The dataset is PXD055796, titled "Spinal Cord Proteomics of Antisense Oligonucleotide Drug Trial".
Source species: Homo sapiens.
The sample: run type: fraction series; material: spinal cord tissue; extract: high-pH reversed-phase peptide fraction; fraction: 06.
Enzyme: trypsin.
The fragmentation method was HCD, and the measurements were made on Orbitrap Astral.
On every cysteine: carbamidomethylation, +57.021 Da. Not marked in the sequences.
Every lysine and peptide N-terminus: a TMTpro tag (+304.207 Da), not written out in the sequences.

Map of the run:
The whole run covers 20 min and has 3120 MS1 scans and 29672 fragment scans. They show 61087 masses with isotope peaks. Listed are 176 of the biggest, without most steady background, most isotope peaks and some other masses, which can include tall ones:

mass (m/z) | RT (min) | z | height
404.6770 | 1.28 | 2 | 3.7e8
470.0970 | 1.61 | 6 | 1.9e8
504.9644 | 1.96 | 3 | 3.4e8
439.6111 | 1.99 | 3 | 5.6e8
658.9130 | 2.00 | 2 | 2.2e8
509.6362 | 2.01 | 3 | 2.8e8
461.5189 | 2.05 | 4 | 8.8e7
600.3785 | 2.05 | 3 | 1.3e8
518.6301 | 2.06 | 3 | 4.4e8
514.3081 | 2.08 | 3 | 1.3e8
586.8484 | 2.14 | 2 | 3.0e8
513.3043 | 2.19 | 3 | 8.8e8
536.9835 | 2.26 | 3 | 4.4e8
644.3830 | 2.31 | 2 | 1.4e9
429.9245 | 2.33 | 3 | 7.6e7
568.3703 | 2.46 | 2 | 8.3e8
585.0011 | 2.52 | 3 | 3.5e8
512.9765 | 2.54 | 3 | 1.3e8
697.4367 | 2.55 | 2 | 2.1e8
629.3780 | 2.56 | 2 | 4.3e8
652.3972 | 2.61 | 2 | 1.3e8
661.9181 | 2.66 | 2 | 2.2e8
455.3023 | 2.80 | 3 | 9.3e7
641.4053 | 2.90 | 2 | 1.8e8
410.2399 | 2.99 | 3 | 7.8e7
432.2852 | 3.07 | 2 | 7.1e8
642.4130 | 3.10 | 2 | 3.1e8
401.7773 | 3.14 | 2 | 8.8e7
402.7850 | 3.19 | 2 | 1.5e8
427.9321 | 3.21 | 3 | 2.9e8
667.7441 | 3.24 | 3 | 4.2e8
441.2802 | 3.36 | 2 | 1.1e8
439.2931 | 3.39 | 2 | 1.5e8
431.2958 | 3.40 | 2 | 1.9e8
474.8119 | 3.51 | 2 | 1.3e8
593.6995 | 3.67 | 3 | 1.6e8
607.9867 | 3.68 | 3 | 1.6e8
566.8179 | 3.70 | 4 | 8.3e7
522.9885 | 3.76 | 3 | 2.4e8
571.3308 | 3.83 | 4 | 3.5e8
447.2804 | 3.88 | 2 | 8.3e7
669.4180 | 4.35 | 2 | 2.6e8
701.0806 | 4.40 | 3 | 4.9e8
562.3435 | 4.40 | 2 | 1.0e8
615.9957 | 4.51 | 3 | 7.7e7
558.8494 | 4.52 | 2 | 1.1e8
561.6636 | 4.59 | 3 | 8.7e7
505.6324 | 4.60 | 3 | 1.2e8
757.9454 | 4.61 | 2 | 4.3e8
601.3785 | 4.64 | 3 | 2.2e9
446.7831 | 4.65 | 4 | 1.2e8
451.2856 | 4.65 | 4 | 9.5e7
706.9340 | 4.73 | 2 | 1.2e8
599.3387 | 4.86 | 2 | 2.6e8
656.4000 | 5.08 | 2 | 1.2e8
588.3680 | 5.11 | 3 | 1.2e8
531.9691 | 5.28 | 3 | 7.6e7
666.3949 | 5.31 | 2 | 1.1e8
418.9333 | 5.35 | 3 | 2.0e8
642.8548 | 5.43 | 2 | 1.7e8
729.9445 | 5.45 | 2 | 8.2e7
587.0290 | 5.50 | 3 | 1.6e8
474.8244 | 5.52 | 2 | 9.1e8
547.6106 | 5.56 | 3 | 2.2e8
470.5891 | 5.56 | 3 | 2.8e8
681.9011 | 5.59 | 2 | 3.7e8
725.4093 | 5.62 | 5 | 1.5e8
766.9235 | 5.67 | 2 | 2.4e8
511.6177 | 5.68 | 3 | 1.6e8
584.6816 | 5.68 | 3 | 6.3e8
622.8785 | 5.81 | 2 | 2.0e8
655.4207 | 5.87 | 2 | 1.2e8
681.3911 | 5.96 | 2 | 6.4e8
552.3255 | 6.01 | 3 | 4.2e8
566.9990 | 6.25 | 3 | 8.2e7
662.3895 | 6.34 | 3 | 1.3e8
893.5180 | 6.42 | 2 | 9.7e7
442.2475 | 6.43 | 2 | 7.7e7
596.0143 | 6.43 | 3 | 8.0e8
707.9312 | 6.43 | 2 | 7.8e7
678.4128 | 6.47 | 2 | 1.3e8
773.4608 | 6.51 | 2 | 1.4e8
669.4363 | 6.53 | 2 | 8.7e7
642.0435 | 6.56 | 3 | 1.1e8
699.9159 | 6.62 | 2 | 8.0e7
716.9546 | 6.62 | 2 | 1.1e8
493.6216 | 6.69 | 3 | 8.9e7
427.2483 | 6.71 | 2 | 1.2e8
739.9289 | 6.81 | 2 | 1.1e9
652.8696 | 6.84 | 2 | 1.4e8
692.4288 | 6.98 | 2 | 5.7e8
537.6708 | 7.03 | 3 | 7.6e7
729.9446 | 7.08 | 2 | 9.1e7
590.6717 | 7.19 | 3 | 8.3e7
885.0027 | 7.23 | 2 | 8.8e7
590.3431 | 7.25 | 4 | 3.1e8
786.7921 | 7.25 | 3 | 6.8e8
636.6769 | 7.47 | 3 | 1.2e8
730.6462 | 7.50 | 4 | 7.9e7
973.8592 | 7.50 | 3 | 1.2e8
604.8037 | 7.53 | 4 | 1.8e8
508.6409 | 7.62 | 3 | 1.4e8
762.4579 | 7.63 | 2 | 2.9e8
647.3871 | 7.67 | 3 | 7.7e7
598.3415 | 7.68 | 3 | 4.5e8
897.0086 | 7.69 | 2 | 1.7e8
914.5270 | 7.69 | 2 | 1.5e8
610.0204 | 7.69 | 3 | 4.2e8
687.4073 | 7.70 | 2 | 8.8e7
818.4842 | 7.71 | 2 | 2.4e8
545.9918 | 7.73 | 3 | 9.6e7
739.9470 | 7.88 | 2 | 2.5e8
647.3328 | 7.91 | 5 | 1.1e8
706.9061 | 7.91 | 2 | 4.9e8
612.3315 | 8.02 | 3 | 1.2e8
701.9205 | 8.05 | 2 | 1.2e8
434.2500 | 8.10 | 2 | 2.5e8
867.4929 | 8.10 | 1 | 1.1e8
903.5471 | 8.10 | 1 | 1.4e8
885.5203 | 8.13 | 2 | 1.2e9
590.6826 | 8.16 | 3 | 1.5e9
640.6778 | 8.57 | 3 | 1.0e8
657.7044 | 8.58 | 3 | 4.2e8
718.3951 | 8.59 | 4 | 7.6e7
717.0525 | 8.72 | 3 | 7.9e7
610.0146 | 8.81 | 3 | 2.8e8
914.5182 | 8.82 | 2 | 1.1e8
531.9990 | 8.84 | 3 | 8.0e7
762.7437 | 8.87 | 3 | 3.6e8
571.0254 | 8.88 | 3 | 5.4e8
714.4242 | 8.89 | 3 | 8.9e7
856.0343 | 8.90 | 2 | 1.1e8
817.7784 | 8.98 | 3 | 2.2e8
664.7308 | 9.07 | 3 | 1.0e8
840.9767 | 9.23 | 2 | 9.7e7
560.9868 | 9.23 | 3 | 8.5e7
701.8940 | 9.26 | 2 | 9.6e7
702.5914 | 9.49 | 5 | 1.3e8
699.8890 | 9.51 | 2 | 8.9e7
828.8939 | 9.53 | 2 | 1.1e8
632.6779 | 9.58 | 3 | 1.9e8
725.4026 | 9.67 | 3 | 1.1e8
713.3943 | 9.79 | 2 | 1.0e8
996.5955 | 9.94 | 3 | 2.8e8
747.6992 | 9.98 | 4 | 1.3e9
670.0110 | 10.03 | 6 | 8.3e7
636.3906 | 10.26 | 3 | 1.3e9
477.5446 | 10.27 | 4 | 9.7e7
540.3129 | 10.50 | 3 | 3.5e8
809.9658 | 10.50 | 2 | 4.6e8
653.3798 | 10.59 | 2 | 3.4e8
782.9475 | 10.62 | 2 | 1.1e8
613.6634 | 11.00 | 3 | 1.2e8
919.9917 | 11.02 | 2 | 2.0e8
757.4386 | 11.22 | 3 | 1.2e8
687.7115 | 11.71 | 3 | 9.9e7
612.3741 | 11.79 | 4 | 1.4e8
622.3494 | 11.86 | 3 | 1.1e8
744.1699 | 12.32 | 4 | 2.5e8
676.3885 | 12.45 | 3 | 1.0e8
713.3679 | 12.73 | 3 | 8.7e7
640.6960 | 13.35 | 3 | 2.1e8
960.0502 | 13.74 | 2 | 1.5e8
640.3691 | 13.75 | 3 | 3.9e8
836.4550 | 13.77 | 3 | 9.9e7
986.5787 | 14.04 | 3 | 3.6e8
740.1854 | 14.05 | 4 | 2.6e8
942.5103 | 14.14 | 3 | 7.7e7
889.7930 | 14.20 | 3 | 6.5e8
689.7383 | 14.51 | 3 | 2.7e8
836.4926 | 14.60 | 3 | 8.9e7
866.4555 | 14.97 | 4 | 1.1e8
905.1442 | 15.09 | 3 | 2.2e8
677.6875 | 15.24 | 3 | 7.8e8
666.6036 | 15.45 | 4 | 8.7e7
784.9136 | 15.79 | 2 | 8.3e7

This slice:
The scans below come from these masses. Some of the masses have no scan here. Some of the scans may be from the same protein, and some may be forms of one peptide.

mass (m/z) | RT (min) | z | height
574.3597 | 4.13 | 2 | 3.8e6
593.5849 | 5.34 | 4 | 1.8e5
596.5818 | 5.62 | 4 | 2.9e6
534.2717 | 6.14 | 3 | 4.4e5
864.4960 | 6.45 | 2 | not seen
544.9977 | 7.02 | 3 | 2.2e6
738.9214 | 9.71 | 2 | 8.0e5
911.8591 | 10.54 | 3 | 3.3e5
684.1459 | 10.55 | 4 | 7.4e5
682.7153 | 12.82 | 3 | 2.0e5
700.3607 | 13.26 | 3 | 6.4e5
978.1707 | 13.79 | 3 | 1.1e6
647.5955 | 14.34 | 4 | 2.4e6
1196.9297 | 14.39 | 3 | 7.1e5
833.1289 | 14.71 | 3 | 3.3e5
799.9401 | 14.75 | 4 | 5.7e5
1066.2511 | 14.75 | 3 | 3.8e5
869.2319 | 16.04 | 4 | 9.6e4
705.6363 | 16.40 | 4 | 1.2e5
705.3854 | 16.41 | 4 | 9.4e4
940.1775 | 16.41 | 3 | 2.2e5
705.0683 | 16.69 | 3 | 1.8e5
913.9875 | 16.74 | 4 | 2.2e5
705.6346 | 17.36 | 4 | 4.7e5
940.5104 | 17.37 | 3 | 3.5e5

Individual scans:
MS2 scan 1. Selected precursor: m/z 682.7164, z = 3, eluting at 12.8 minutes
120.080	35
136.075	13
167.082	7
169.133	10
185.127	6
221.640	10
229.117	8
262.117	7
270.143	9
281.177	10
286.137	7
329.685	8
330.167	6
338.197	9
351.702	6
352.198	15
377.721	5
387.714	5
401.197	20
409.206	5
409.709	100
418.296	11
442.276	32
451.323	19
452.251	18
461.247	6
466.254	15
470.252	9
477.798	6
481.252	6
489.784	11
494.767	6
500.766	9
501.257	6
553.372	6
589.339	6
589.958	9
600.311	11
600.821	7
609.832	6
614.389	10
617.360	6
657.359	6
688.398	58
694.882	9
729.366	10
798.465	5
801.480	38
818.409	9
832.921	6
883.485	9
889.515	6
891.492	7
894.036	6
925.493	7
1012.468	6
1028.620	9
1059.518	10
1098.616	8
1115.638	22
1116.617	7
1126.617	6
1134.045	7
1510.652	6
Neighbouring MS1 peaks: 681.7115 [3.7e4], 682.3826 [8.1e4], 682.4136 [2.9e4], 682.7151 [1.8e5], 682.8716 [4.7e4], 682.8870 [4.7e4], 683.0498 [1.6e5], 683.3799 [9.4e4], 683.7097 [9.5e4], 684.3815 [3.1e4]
Assignment: HFNDISNLIASEIIR
Confidence: secure
Explained peaks: immonium F at 120.080 | int. IA at 185.127 | b1++ at 221.640 | int. DI at 229.117 | int. FN at 262.117 | int. SEI at 330.167 | b3++ at 352.198 | b4-NH3++ at 401.197 | b4++ at 409.709 | b1 at 442.276 | b5++ at 466.254 | b6-H2O++ at 500.766 | b6-NH3++ at 501.257 | b2 at 589.339 | y5 at 617.360 | y6 at 688.398 | y7 at 801.480 | b4 at 818.409 | y10-NH3 at 1098.616 | y10 at 1115.638

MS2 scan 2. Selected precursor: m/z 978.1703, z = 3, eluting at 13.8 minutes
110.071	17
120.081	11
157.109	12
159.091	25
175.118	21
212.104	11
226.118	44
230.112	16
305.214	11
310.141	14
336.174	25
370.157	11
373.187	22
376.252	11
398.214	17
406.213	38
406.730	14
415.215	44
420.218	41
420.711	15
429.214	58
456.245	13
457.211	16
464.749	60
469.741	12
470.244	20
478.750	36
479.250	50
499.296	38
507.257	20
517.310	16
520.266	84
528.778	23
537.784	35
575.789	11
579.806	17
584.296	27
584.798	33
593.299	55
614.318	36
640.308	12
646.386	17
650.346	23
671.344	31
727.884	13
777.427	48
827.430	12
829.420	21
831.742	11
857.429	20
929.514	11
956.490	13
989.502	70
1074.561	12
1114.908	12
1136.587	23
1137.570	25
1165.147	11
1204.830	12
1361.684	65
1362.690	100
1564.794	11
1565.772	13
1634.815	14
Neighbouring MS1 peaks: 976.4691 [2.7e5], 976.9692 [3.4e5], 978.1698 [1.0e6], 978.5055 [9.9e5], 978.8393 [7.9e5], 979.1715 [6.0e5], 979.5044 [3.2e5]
Assignment: GHN(deam)GWVTQIATTPQFPDMILSASR
Confidence: secure
Explained peaks: immonium H at 110.071 | immonium F at 120.081 | y1-H2O at 157.109 | immonium W at 159.091 | y1 at 175.118 | int. TQ-H2O at 212.104 | int. PQ at 226.118 | int. TQ at 230.112 | intact tag at 305.214 | b4++ at 336.174 | int. PQF at 373.187 | y4 at 420.218 | b5++ at 429.214 | int. PDMI at 457.211 | b6-H2O++ at 469.741 | b6++ at 478.750 | b2 at 499.296 | b7-H2O++ at 520.266 | b8-H2O++ at 584.296 | b8-H2O++ isotope at 584.798 | b8++ at 593.299 | b3 at 614.318 | y6 at 646.386 | b4 at 671.344 | y7 at 777.427 | a5 at 829.420 | b5 at 857.429 | b6 at 956.490 | y9 at 989.502 | y10 at 1136.587 | y12 at 1361.684 | y12 isotope at 1362.690 | y15 at 1634.815

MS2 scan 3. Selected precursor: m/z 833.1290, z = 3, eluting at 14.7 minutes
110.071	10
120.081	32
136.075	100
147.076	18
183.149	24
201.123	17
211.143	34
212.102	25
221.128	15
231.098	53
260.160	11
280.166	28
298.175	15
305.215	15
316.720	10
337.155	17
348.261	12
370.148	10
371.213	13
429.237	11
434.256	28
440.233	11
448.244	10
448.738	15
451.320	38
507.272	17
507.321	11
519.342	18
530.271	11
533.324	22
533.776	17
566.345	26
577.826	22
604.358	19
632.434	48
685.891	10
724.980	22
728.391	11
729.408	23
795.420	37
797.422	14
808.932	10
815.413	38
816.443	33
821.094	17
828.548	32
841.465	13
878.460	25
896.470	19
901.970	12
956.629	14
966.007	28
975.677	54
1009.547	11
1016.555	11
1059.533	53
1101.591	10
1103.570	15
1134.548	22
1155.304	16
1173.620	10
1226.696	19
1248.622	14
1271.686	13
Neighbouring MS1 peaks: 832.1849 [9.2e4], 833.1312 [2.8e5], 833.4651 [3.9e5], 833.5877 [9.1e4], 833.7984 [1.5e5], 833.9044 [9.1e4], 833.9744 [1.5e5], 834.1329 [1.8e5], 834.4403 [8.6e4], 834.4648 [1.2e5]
Assignment: EVFDTYLVPISISYDK
Confidence: secure
Explained peaks: immonium F at 120.081 | immonium Y at 136.075 | int. PIS-H2O at 280.166 | int. PIS at 298.175 | intact tag at 305.215 | b1 at 434.256 | y1 at 451.320 | b2 at 533.324 | y2 at 566.345 | y3 at 729.408 | b4 at 795.420 | y4 at 816.443 | b5-H2O at 878.460 | b5 at 896.470 | y6 at 1016.555 | b6 at 1059.533 | y8 at 1226.696 | b8 at 1271.686

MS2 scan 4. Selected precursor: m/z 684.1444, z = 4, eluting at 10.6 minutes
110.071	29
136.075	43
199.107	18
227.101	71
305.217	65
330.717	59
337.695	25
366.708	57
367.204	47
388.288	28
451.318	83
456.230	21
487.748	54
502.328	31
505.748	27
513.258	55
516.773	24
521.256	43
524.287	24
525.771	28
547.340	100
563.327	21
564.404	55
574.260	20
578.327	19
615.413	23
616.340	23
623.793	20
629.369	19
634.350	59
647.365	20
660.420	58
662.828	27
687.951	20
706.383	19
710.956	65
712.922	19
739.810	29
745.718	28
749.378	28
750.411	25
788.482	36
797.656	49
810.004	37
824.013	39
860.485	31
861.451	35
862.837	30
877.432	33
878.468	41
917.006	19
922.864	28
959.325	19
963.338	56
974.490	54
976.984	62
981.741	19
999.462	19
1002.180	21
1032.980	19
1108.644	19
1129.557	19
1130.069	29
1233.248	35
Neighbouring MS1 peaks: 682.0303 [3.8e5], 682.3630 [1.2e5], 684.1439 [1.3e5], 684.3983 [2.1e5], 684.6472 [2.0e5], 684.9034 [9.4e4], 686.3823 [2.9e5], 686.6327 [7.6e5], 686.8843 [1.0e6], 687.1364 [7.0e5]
Assignment: ELLQLSKPELPQDGTSTLR
Confidence: secure
Explained peaks: y9++ at 487.748 | b2 at 547.340 | y6-H2O at 616.340 | y6 at 634.350 | b3 at 660.420 | b7++ at 710.956 | y7 at 749.378 | b4 at 788.482 | y8 at 877.432 | y14++ at 917.006 | y9 at 974.490

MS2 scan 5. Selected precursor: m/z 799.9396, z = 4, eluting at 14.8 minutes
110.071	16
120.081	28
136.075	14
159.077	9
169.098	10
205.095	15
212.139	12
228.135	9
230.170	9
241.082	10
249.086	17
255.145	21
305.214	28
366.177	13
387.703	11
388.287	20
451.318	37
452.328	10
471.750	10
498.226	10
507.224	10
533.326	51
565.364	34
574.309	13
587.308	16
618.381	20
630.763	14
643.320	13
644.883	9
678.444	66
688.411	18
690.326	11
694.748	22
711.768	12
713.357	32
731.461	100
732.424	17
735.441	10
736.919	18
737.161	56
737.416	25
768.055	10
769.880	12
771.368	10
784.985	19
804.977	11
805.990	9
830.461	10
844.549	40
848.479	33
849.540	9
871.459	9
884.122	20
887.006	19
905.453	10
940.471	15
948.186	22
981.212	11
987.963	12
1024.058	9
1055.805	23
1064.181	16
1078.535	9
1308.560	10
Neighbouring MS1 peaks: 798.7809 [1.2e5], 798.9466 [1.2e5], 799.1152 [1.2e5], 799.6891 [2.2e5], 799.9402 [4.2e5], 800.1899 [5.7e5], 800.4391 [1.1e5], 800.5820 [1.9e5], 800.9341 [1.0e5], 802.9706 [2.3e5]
Assignment: ALEIIPRQLCDN(deam)AGFDATNILNK picked at isotope +1
Confidence: uncertain
Close rivals: ALEIIPRQLCDNAGFDATN(deam)ILNK picked at isotope +1 - outside chance; ALEIIPRQ(deam)LCDNAGFDATNILNK picked at isotope +1 - outside chance
Explained peaks (top candidate): immonium F at 120.081 | intact tag at 305.214 | y1 at 451.318 | y2 at 565.364 | b3 at 618.381 | y3 at 678.444 | b4 at 731.461 | b5 at 844.549

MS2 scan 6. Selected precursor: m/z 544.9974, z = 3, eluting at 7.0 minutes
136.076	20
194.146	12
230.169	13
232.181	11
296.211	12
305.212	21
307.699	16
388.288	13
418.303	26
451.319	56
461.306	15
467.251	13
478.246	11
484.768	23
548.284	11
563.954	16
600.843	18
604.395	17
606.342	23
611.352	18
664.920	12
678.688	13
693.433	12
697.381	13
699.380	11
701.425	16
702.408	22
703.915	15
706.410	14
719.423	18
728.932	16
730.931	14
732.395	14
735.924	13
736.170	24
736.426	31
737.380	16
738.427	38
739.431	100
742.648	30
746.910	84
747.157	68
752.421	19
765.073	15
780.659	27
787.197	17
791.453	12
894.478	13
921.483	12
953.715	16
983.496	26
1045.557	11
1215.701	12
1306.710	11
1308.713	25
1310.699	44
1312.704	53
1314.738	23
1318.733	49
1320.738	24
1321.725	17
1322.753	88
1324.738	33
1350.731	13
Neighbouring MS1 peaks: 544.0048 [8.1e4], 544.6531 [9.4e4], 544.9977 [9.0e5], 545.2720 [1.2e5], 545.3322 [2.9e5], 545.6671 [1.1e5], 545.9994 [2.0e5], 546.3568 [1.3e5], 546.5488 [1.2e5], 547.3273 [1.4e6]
Assignment: unassigned

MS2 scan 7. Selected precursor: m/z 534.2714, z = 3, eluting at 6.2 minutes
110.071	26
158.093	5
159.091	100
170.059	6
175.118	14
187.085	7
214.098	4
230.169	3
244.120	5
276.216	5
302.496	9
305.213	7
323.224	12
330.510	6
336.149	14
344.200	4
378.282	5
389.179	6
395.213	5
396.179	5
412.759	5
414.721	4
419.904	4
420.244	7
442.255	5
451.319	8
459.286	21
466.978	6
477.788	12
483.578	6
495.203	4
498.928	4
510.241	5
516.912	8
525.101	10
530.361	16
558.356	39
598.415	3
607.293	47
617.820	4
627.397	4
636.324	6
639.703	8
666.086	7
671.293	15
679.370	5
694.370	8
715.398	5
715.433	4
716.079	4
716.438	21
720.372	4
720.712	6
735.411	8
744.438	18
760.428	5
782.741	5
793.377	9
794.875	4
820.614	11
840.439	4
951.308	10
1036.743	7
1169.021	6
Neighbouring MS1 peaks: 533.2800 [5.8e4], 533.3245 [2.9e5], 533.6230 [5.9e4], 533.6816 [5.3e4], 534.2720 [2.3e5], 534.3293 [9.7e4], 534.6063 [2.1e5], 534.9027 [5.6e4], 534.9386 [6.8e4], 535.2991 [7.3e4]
Assignment: PGVWWPDM(ox)HR
Confidence: probable
Explained peaks: immonium H at 110.071 | y1-NH3 at 158.093 | immonium W at 159.091 | y1 at 175.118 | intact tag at 305.213 | y5++ at 336.149 | y3-CH4SO at 395.213 | b2 at 459.286 | y4-CH4SO at 510.241 | a3 at 530.361 | b3 at 558.356 | y5-CH4SO at 607.293 | y5 at 671.293 | a4 at 716.438 | b4 at 744.438 | y6-CH4SO at 793.377

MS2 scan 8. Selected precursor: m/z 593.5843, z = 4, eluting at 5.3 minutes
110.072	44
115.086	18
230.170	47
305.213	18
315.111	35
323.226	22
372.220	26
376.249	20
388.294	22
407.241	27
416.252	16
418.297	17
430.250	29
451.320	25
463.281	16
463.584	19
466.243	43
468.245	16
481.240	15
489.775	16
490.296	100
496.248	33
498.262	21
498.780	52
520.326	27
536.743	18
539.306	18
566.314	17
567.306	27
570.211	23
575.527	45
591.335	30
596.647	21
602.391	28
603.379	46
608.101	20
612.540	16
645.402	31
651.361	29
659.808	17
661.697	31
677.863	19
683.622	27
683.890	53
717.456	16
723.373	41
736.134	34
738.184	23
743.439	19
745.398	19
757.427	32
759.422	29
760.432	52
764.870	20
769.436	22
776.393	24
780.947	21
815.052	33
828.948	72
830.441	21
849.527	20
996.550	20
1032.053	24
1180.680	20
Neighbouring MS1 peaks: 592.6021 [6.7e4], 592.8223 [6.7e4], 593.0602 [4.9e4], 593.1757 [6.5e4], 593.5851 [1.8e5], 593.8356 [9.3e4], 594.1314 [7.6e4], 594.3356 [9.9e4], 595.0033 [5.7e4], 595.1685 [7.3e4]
Assignment: ANIRN(deam)MSVIAHVDHGK
Confidence: probable
Explained peaks: immonium H at 110.072 | intact tag at 305.213 | b1 at 376.249 | y5++ at 430.250 | y1 at 451.320 | y6-H2O++ at 489.775 | b2 at 490.296 | y6++ at 498.780 | b3 at 603.379 | y3 at 645.402 | y10++ at 683.890 | y4 at 760.432 | y6 at 996.550 | y8 at 1180.680

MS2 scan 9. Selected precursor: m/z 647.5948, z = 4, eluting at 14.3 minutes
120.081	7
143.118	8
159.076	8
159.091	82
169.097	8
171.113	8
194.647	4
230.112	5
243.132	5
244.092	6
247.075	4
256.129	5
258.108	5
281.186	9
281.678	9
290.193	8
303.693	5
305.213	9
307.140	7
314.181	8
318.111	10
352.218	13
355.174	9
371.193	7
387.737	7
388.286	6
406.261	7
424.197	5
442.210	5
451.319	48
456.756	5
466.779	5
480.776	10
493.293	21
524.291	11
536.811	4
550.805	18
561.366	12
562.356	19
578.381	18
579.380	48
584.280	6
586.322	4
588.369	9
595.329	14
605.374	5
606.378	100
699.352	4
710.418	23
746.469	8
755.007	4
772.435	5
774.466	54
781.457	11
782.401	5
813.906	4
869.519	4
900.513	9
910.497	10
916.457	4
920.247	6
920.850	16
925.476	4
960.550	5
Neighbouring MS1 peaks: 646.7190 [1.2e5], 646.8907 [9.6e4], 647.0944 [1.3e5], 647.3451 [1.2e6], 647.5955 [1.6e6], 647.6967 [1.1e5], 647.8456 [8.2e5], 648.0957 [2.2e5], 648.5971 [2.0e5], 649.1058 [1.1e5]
Assignment: TSLPAWSAAMDAGLEAMQK picked at isotope +1
Confidence: secure
Explained peaks: int. GL-CO at 143.118 | int. SA at 159.076 | immonium W at 159.091 | int. PA at 169.097 | int. GL at 171.113 | int. SAA at 230.112 | int. LE at 243.132 | int. DAG at 244.092 | int. MD at 247.075 | y2-NH3++ at 281.678 | y2++ at 290.193 | intact tag at 305.213 | int. AMD at 318.111 | int. PAW at 355.174 | int. AGLE at 371.193 | b1 at 406.261 | int. PAWS at 442.210 | y1 at 451.319 | b2 at 493.293 | y2-H2O at 561.366 | y2-NH3 at 562.356 | a3 at 578.381 | y2 at 579.380 | int. PAWSAA at 584.280 | b3-H2O at 588.369 | b3 at 606.378 | y10++ at 699.352 | y3 at 710.418 | a5 at 746.469 | b5 at 774.466 | y4 at 781.457 | y13++ at 813.906 | y5 at 910.497 | b6 at 960.550

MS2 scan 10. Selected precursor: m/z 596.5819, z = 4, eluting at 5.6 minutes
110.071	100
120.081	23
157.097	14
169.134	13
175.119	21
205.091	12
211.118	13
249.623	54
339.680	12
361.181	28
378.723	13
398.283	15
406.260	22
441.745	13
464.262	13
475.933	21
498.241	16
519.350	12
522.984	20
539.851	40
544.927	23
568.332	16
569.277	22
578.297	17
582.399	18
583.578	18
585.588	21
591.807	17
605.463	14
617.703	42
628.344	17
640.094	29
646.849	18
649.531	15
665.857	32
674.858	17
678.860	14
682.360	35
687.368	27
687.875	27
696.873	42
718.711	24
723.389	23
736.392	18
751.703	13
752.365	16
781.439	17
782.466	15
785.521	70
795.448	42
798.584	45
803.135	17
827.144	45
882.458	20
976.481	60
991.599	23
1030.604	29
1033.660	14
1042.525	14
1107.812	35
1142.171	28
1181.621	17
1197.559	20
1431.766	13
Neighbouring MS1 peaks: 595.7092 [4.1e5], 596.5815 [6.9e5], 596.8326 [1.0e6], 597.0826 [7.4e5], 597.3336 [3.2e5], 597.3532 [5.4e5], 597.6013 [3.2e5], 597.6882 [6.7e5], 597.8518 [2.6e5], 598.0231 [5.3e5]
Assignment: TITGFQTHTTPVLLAHGER
Confidence: secure
Explained peaks: immonium H at 110.071 | immonium F at 120.081 | y1 at 175.119 | y4++ at 249.623 | y3 at 361.181 | b1 at 406.260 | y4 at 498.241 | b2 at 519.350 | y5 at 569.277 | y12++ at 665.857 | y6 at 682.360 | b10-H2O++ at 687.875 | b10++ at 696.873 | b11-H2O++ at 736.392 | y7 at 795.448 | y16++ at 882.458 | y13 at 1431.766

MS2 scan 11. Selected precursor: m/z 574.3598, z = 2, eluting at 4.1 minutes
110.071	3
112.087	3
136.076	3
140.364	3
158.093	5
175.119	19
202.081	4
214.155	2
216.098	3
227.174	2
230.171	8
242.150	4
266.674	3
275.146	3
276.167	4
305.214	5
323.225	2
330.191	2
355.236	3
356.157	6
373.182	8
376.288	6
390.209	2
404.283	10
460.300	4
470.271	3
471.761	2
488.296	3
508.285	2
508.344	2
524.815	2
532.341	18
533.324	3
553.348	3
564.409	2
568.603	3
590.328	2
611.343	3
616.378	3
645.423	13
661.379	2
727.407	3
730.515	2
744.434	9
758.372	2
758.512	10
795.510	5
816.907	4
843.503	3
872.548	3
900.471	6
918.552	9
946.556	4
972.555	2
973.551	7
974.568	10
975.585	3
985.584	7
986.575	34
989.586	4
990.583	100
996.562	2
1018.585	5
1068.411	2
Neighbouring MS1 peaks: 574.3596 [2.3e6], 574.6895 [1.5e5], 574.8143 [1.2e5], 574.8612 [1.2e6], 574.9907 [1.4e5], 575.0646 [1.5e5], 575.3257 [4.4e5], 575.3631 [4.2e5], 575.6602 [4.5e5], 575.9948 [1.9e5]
Assignment: VQLINTR
Confidence: secure
Explained peaks: immonium R-NH3 at 112.087 | y1-NH3 at 158.093 | y1 at 175.119 | y2 at 276.167 | intact tag at 305.214 | int. QLI at 355.236 | y3-NH3 at 373.182 | a1 at 376.288 | y3 at 390.209 | b1 at 404.283 | b2 at 532.341 | y5 at 616.378 | b3 at 645.423 | y6-NH3 at 727.407 | a4 at 730.515 | y6 at 744.434 | b4 at 758.512 | b5 at 872.548

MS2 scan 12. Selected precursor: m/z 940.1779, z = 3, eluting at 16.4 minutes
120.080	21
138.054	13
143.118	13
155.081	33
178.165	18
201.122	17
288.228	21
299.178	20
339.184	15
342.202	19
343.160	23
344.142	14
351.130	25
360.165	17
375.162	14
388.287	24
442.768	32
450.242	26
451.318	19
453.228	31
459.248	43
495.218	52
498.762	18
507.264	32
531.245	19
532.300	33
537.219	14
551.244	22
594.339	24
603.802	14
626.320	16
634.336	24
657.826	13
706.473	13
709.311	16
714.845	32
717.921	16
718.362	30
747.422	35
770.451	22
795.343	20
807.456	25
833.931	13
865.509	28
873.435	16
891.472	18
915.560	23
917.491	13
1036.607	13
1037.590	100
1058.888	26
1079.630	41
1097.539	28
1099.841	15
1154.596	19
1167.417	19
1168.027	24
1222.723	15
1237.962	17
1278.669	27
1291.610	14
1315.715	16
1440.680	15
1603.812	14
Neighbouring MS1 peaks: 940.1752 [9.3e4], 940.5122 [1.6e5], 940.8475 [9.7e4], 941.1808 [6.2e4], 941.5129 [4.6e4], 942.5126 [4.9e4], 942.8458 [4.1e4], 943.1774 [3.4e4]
Assignment: EEALSTGGLDLIFMPGLGFDK
Confidence: probable
Explained peaks: immonium F at 120.080 | y1 at 451.318 | b3 at 634.336 | b4 at 747.422 | y4 at 770.451 | y5-H2O at 865.509 | b6-H2O at 917.491 | y7 at 1037.590 | y9 at 1315.715

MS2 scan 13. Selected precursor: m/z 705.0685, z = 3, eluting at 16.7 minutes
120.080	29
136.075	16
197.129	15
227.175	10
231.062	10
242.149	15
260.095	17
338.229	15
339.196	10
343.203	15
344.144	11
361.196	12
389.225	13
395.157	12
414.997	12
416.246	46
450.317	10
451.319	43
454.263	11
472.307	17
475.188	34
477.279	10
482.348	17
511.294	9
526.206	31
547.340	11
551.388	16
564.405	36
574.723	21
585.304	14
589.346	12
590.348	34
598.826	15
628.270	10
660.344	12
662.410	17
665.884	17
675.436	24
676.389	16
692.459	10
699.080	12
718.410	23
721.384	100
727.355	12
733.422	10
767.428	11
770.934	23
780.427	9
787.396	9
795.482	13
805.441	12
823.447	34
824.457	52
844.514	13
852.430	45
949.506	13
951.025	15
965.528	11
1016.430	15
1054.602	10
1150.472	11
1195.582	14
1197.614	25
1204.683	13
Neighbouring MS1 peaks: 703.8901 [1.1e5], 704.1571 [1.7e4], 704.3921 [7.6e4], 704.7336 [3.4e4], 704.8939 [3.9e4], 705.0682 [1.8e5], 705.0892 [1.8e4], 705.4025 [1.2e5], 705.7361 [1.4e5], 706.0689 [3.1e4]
Assignment: DAVMMLDDLLQLK
Confidence: secure
Explained peaks: int. LDD at 344.144 | y1 at 451.319 | int. MLDD at 475.188 | y2 at 564.405 | b3 at 590.348 | y3-NH3 at 675.436 | y3 at 692.459 | b4 at 721.384 | b5 at 852.430 | b6 at 965.528 | b8 at 1195.582

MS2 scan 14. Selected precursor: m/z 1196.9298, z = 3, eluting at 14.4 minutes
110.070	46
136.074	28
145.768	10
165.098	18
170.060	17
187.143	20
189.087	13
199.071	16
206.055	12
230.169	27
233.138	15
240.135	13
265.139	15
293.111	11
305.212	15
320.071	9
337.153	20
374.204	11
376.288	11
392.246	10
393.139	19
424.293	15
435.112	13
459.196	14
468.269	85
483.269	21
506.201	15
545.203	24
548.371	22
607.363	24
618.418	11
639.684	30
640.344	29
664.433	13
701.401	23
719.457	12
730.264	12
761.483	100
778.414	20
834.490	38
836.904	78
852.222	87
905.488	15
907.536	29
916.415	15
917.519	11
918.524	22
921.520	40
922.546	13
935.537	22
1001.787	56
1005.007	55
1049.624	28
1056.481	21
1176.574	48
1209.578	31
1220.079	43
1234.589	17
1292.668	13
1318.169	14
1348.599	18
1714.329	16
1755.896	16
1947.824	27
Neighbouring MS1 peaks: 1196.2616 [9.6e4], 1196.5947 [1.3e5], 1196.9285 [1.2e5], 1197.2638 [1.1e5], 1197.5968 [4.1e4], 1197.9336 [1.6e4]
Assignment: STLIDTLFNTNFEDYESSHFCPNVK picked at isotope +2
Confidence: probable
Explained peaks: immonium H at 110.070 | immonium Y at 136.074 | intact tag at 305.212 | b1 at 392.246 | int. SSHF at 459.196 | y3 at 664.433 | b4 at 719.457 | y4 at 761.483 | b5 at 834.490 | a6 at 907.536 | b6-H2O at 917.519 | b6-H2O isotope at 918.524 | y5 at 921.520 | b6 at 935.537 | y8 at 1292.668

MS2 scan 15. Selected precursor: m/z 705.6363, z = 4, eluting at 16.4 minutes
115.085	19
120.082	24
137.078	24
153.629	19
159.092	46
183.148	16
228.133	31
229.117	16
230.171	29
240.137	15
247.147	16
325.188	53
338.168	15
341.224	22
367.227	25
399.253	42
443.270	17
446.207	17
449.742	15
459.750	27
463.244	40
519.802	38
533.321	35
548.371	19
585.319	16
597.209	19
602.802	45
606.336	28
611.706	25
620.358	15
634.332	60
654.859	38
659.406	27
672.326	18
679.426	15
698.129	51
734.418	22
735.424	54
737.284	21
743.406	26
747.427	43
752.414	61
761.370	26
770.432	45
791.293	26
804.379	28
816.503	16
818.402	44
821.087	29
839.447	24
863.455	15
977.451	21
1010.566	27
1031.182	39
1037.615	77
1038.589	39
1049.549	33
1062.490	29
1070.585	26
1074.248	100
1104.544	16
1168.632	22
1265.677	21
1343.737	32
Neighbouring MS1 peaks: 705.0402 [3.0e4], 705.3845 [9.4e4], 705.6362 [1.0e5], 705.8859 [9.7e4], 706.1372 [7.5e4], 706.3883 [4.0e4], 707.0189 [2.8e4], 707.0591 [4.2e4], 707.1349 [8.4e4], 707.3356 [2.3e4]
Assignment: EEALSTGGLDLIFMPGLGFDK picked at isotope +1
Confidence: favoured
Explained peaks: immonium F at 120.082 | int. GGL at 228.133 | int. PGLG at 325.188 | a3 at 606.336 | b3 at 634.332 | b4 at 747.427 | y4-H2O at 752.414 | y4 at 770.432 | y7 at 1037.615 | b8 at 1049.549 | y8 at 1168.632

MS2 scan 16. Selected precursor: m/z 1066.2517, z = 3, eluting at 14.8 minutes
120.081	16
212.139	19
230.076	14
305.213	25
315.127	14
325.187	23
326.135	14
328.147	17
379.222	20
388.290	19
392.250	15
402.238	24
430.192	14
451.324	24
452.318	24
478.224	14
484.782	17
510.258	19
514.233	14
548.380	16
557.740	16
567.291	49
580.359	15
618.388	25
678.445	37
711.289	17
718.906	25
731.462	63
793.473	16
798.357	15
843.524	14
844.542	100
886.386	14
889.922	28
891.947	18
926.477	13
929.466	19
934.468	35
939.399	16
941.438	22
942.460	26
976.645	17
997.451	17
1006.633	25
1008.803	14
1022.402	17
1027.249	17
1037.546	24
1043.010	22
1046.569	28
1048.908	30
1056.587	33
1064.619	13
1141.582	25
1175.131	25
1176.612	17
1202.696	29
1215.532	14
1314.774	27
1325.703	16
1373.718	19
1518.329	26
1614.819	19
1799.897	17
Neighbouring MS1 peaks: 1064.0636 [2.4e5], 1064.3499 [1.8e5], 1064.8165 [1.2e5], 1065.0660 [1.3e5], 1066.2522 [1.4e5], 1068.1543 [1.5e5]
Assignment: ALEIIPRQLCDN(deam)AGFDATNILNK picked at isotope +1
Confidence: outside chance
Close rivals: ALEIIPRQ(deam)LCDNAGFDATNILNK picked at isotope +1 - outside chance
Explained peaks (top candidate): immonium F at 120.081 | y1 at 451.324 | b3 at 618.388 | y3 at 678.445 | b4 at 731.462 | b5 at 844.542 | y14++ at 929.466 | y6 at 1006.633 | y18++ at 1176.612

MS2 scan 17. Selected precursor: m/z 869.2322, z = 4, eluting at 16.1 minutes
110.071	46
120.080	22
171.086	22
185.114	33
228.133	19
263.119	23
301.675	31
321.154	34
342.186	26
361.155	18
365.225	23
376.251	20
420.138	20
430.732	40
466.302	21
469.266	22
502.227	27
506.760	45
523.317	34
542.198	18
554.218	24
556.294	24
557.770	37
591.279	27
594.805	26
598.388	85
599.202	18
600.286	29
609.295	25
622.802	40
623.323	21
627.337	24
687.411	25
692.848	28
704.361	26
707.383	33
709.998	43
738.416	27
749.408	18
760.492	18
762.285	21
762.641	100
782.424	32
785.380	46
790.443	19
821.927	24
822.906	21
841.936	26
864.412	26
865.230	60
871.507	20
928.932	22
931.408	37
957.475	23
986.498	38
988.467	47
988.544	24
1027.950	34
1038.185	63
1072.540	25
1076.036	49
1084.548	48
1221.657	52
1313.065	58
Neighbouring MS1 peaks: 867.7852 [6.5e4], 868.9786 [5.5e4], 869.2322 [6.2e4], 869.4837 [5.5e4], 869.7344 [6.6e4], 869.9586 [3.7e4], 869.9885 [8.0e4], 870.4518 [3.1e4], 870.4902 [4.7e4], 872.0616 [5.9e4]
Assignment: no peptide assigned

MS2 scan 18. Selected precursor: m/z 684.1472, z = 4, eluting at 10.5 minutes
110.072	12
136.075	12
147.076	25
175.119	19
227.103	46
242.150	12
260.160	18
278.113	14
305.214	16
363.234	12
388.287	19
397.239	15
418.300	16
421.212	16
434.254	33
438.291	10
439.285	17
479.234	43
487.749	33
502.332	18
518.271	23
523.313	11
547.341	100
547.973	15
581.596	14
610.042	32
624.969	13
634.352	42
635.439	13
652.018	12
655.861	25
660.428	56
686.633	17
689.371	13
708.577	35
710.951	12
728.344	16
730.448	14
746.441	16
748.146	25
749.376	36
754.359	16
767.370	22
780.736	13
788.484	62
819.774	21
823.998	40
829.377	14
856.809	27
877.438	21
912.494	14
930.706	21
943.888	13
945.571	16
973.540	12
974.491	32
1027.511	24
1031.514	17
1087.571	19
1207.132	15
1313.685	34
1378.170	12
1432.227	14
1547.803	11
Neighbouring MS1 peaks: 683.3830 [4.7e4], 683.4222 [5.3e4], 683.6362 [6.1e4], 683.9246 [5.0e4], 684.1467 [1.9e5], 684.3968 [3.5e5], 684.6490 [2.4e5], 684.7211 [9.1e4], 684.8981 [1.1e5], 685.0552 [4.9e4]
Same precursor as scan 4 and at about the same time. The peaks in common include scan 4's b3, b4, b7++, y6, y7, y8, y9 and y9++.
Assignment: ELLQLSKPELPQDGTSTLR
Confidence: secure
Explained peaks: y1 at 175.119 | int. PE at 227.103 | int. LQ at 242.150 | intact tag at 305.214 | b1 at 434.254 | y9-NH3++ at 479.234 | y9++ at 487.749 | b2 at 547.341 | y6 at 634.352 | b3 at 660.428 | b7++ at 710.951 | int. SKPE at 746.441 | y7 at 749.376 | b4 at 788.484 | b9++ at 823.998 | y8 at 877.438 | y15++ at 973.540 | y9 at 974.491 | y10 at 1087.571 | y12 at 1313.685

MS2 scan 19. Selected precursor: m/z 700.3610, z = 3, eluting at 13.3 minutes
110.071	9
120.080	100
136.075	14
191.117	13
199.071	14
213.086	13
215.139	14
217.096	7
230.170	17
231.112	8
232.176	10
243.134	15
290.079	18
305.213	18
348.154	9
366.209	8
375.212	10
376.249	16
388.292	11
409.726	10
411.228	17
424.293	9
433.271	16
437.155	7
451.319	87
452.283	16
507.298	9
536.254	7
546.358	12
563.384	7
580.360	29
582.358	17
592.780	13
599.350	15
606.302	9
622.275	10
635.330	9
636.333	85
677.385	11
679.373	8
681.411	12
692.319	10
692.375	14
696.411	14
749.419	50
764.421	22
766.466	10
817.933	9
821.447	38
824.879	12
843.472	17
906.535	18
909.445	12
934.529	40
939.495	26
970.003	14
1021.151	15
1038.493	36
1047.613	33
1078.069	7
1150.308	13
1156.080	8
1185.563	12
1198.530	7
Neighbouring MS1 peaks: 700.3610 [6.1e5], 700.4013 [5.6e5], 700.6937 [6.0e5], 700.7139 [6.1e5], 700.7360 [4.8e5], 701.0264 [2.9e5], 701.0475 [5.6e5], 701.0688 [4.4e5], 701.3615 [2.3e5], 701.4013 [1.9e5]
Assignment: AMELCEFAFNMK
Confidence: secure
Explained peaks: immonium F at 120.080 | intact tag at 305.213 | int. EFA at 348.154 | b1 at 376.249 | y1 at 451.319 | b2 at 507.298 | y2 at 582.358 | b3 at 636.333 | y3-NH3 at 679.373 | y3 at 696.411 | b4 at 749.419 | y4 at 843.472 | b5 at 909.445 | b6 at 1038.493 | b7 at 1185.563

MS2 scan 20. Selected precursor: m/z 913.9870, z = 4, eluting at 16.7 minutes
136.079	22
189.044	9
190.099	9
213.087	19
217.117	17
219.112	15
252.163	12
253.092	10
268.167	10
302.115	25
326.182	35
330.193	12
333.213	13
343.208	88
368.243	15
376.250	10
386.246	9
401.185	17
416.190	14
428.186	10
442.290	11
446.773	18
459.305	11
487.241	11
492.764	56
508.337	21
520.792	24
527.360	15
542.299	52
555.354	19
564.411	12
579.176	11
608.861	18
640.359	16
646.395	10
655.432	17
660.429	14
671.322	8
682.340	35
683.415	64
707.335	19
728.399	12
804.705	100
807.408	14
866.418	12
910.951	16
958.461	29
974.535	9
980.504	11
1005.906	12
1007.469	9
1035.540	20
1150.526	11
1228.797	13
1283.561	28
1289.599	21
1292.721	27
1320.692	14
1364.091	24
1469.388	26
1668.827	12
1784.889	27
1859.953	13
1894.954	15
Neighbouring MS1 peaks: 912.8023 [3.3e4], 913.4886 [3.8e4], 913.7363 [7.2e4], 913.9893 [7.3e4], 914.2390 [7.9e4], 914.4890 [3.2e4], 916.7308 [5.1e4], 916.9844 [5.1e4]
Assignment: HLQPGM(ox)VLTVEPGIYFIDHLLDEALADPAR picked at isotope +2
Confidence: outside chance
Close rivals: HLQP(ox)GMVLTVEPGIYFIDHLLDEALADPAR picked at isotope +2 - outside chance
Explained peaks (top candidate): int. PGI at 268.167 | int. PGM(ox) at 302.115 | y3-NH3 at 326.182 | y3 at 343.208 | int. PGM(ox)V at 401.185 | b6++ at 492.764 | a2 at 527.360 | b7++ at 542.299 | b2 at 555.354 | b9-H2O++ at 640.359 | b3 at 683.415 | y12 at 1320.692

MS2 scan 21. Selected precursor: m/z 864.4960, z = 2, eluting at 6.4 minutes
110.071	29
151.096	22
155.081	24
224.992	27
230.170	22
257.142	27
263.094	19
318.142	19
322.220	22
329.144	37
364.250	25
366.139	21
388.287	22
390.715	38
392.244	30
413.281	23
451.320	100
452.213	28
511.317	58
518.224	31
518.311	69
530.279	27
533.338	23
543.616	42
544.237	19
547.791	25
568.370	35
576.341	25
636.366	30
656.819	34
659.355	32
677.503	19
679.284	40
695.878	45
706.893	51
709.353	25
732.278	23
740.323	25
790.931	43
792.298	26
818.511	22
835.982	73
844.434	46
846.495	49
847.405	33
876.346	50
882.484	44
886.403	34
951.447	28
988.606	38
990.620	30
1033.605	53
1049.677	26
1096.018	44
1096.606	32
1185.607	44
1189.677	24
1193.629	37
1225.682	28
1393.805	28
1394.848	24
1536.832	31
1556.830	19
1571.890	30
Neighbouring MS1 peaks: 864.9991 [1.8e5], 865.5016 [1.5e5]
Assignment: SFPPITNSEK
Confidence: secure
Explained peaks: a1 at 364.250 | b1 at 392.244 | y1 at 451.320 | a2 at 511.317 | b3 at 636.366 | a5 at 818.511 | b5 at 846.495 | y5 at 882.484 | y8 at 1189.677

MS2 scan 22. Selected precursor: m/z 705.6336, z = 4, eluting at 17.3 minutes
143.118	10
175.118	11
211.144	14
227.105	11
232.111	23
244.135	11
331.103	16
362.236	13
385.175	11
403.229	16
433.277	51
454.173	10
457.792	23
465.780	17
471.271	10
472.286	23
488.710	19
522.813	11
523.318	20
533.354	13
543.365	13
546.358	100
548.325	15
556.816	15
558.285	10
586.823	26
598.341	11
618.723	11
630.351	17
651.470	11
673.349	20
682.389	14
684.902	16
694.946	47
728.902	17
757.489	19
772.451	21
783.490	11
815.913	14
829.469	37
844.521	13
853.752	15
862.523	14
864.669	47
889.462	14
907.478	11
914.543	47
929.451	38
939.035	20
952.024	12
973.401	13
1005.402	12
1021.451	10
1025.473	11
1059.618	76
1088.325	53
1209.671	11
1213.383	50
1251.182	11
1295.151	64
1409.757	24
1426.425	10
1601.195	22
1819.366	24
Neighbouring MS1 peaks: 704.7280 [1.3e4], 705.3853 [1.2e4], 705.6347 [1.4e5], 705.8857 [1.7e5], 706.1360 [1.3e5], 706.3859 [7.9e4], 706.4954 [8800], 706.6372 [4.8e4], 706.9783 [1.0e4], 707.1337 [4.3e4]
Assignment: GALPEGITSELECVTNSTLAAIIR
Confidence: probable
Explained peaks: y1 at 175.118 | b1 at 362.236 | b2 at 433.277 | y9-NH3++ at 471.271 | y5 at 543.365 | b3 at 546.358 | y7 at 757.489 | b5 at 772.451 | b6 at 829.469 | y8 at 844.521 | y10 at 1059.618

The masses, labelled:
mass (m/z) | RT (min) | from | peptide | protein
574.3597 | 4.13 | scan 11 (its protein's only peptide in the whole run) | VQLINTR | PAFAH1B2 (rests on one peptide)
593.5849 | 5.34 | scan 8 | ANIRN(deam)MSVIAHVDHGK | EEF2
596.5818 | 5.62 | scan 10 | TITGFQTHTTPVLLAHGER | PSMD2
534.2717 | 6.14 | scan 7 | PGVWWPDM(ox)HR | PEPD
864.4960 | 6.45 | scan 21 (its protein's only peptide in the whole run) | SFPPITNSEK | LRRC47 (rests on one peptide)
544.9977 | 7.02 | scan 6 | unlabelled | -
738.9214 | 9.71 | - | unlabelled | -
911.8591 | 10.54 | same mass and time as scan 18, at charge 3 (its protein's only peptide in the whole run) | ELLQLSKPELPQDGTSTLR | PENK (rests on one peptide)
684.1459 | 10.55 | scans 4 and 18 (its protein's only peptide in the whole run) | ELLQLSKPELPQDGTSTLR | PENK (rests on one peptide)
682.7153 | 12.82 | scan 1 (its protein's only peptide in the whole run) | HFNDISNLIASEIIR | RASGRF1 (rests on one peptide)
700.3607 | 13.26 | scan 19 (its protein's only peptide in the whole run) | AMELCEFAFNMK | SMAD3 (rests on one peptide)
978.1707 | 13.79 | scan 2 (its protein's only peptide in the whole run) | GHN(deam)GWVTQIATTPQFPDMILSASR | RACK1 (rests on one peptide)
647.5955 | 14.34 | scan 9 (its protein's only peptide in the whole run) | TSLPAWSAAMDAGLEAMQK picked at isotope +1 | TKFC (rests on one peptide)
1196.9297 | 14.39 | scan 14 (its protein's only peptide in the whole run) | STLIDTLFNTNFEDYESSHFCPNVK picked at isotope +2 | SEPTIN10 (rests on one peptide)
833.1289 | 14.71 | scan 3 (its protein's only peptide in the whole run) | EVFDTYLVPISISYDK | GNPAT (rests on one peptide)
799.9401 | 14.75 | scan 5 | ALEIIPRQLCDN(deam)AGFDATNILNK picked at isotope +1 (uncertain) | CCT7
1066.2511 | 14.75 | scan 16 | ALEIIPRQLCDN(deam)AGFDATNILNK picked at isotope +1 (only a guess) | CCT7, if the peptide is right
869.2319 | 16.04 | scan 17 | unlabelled | -
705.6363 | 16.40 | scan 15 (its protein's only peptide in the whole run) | EEALSTGGLDLIFMPGLGFDK picked at isotope +1 (uncertain) | MTHFS, if the peptide is right (rests on one peptide)
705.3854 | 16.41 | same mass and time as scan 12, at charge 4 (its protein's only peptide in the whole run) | EEALSTGGLDLIFMPGLGFDK | MTHFS (rests on one peptide)
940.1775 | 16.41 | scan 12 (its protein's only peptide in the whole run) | EEALSTGGLDLIFMPGLGFDK | MTHFS (rests on one peptide)
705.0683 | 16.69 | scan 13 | DAVMMLDDLLQLK | CCT7
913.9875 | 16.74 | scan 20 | HLQPGM(ox)VLTVEPGIYFIDHLLDEALADPAR picked at isotope +2 (only a guess) | PEPD, if the peptide is right
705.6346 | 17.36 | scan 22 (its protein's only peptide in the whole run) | GALPEGITSELECVTNSTLAAIIR | WASF3 (rests on one peptide)
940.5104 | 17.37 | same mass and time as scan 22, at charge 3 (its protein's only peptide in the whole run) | GALPEGITSELECVTNSTLAAIIR | WASF3 (rests on one peptide)

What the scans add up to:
- Scans 5 and 13: 2 peptides of T-complex protein 1 subunit eta (CCT7, Q99832). These scans cover residues 181-193 and 441-463 of its 543 residues. Scan 16 may belong here too.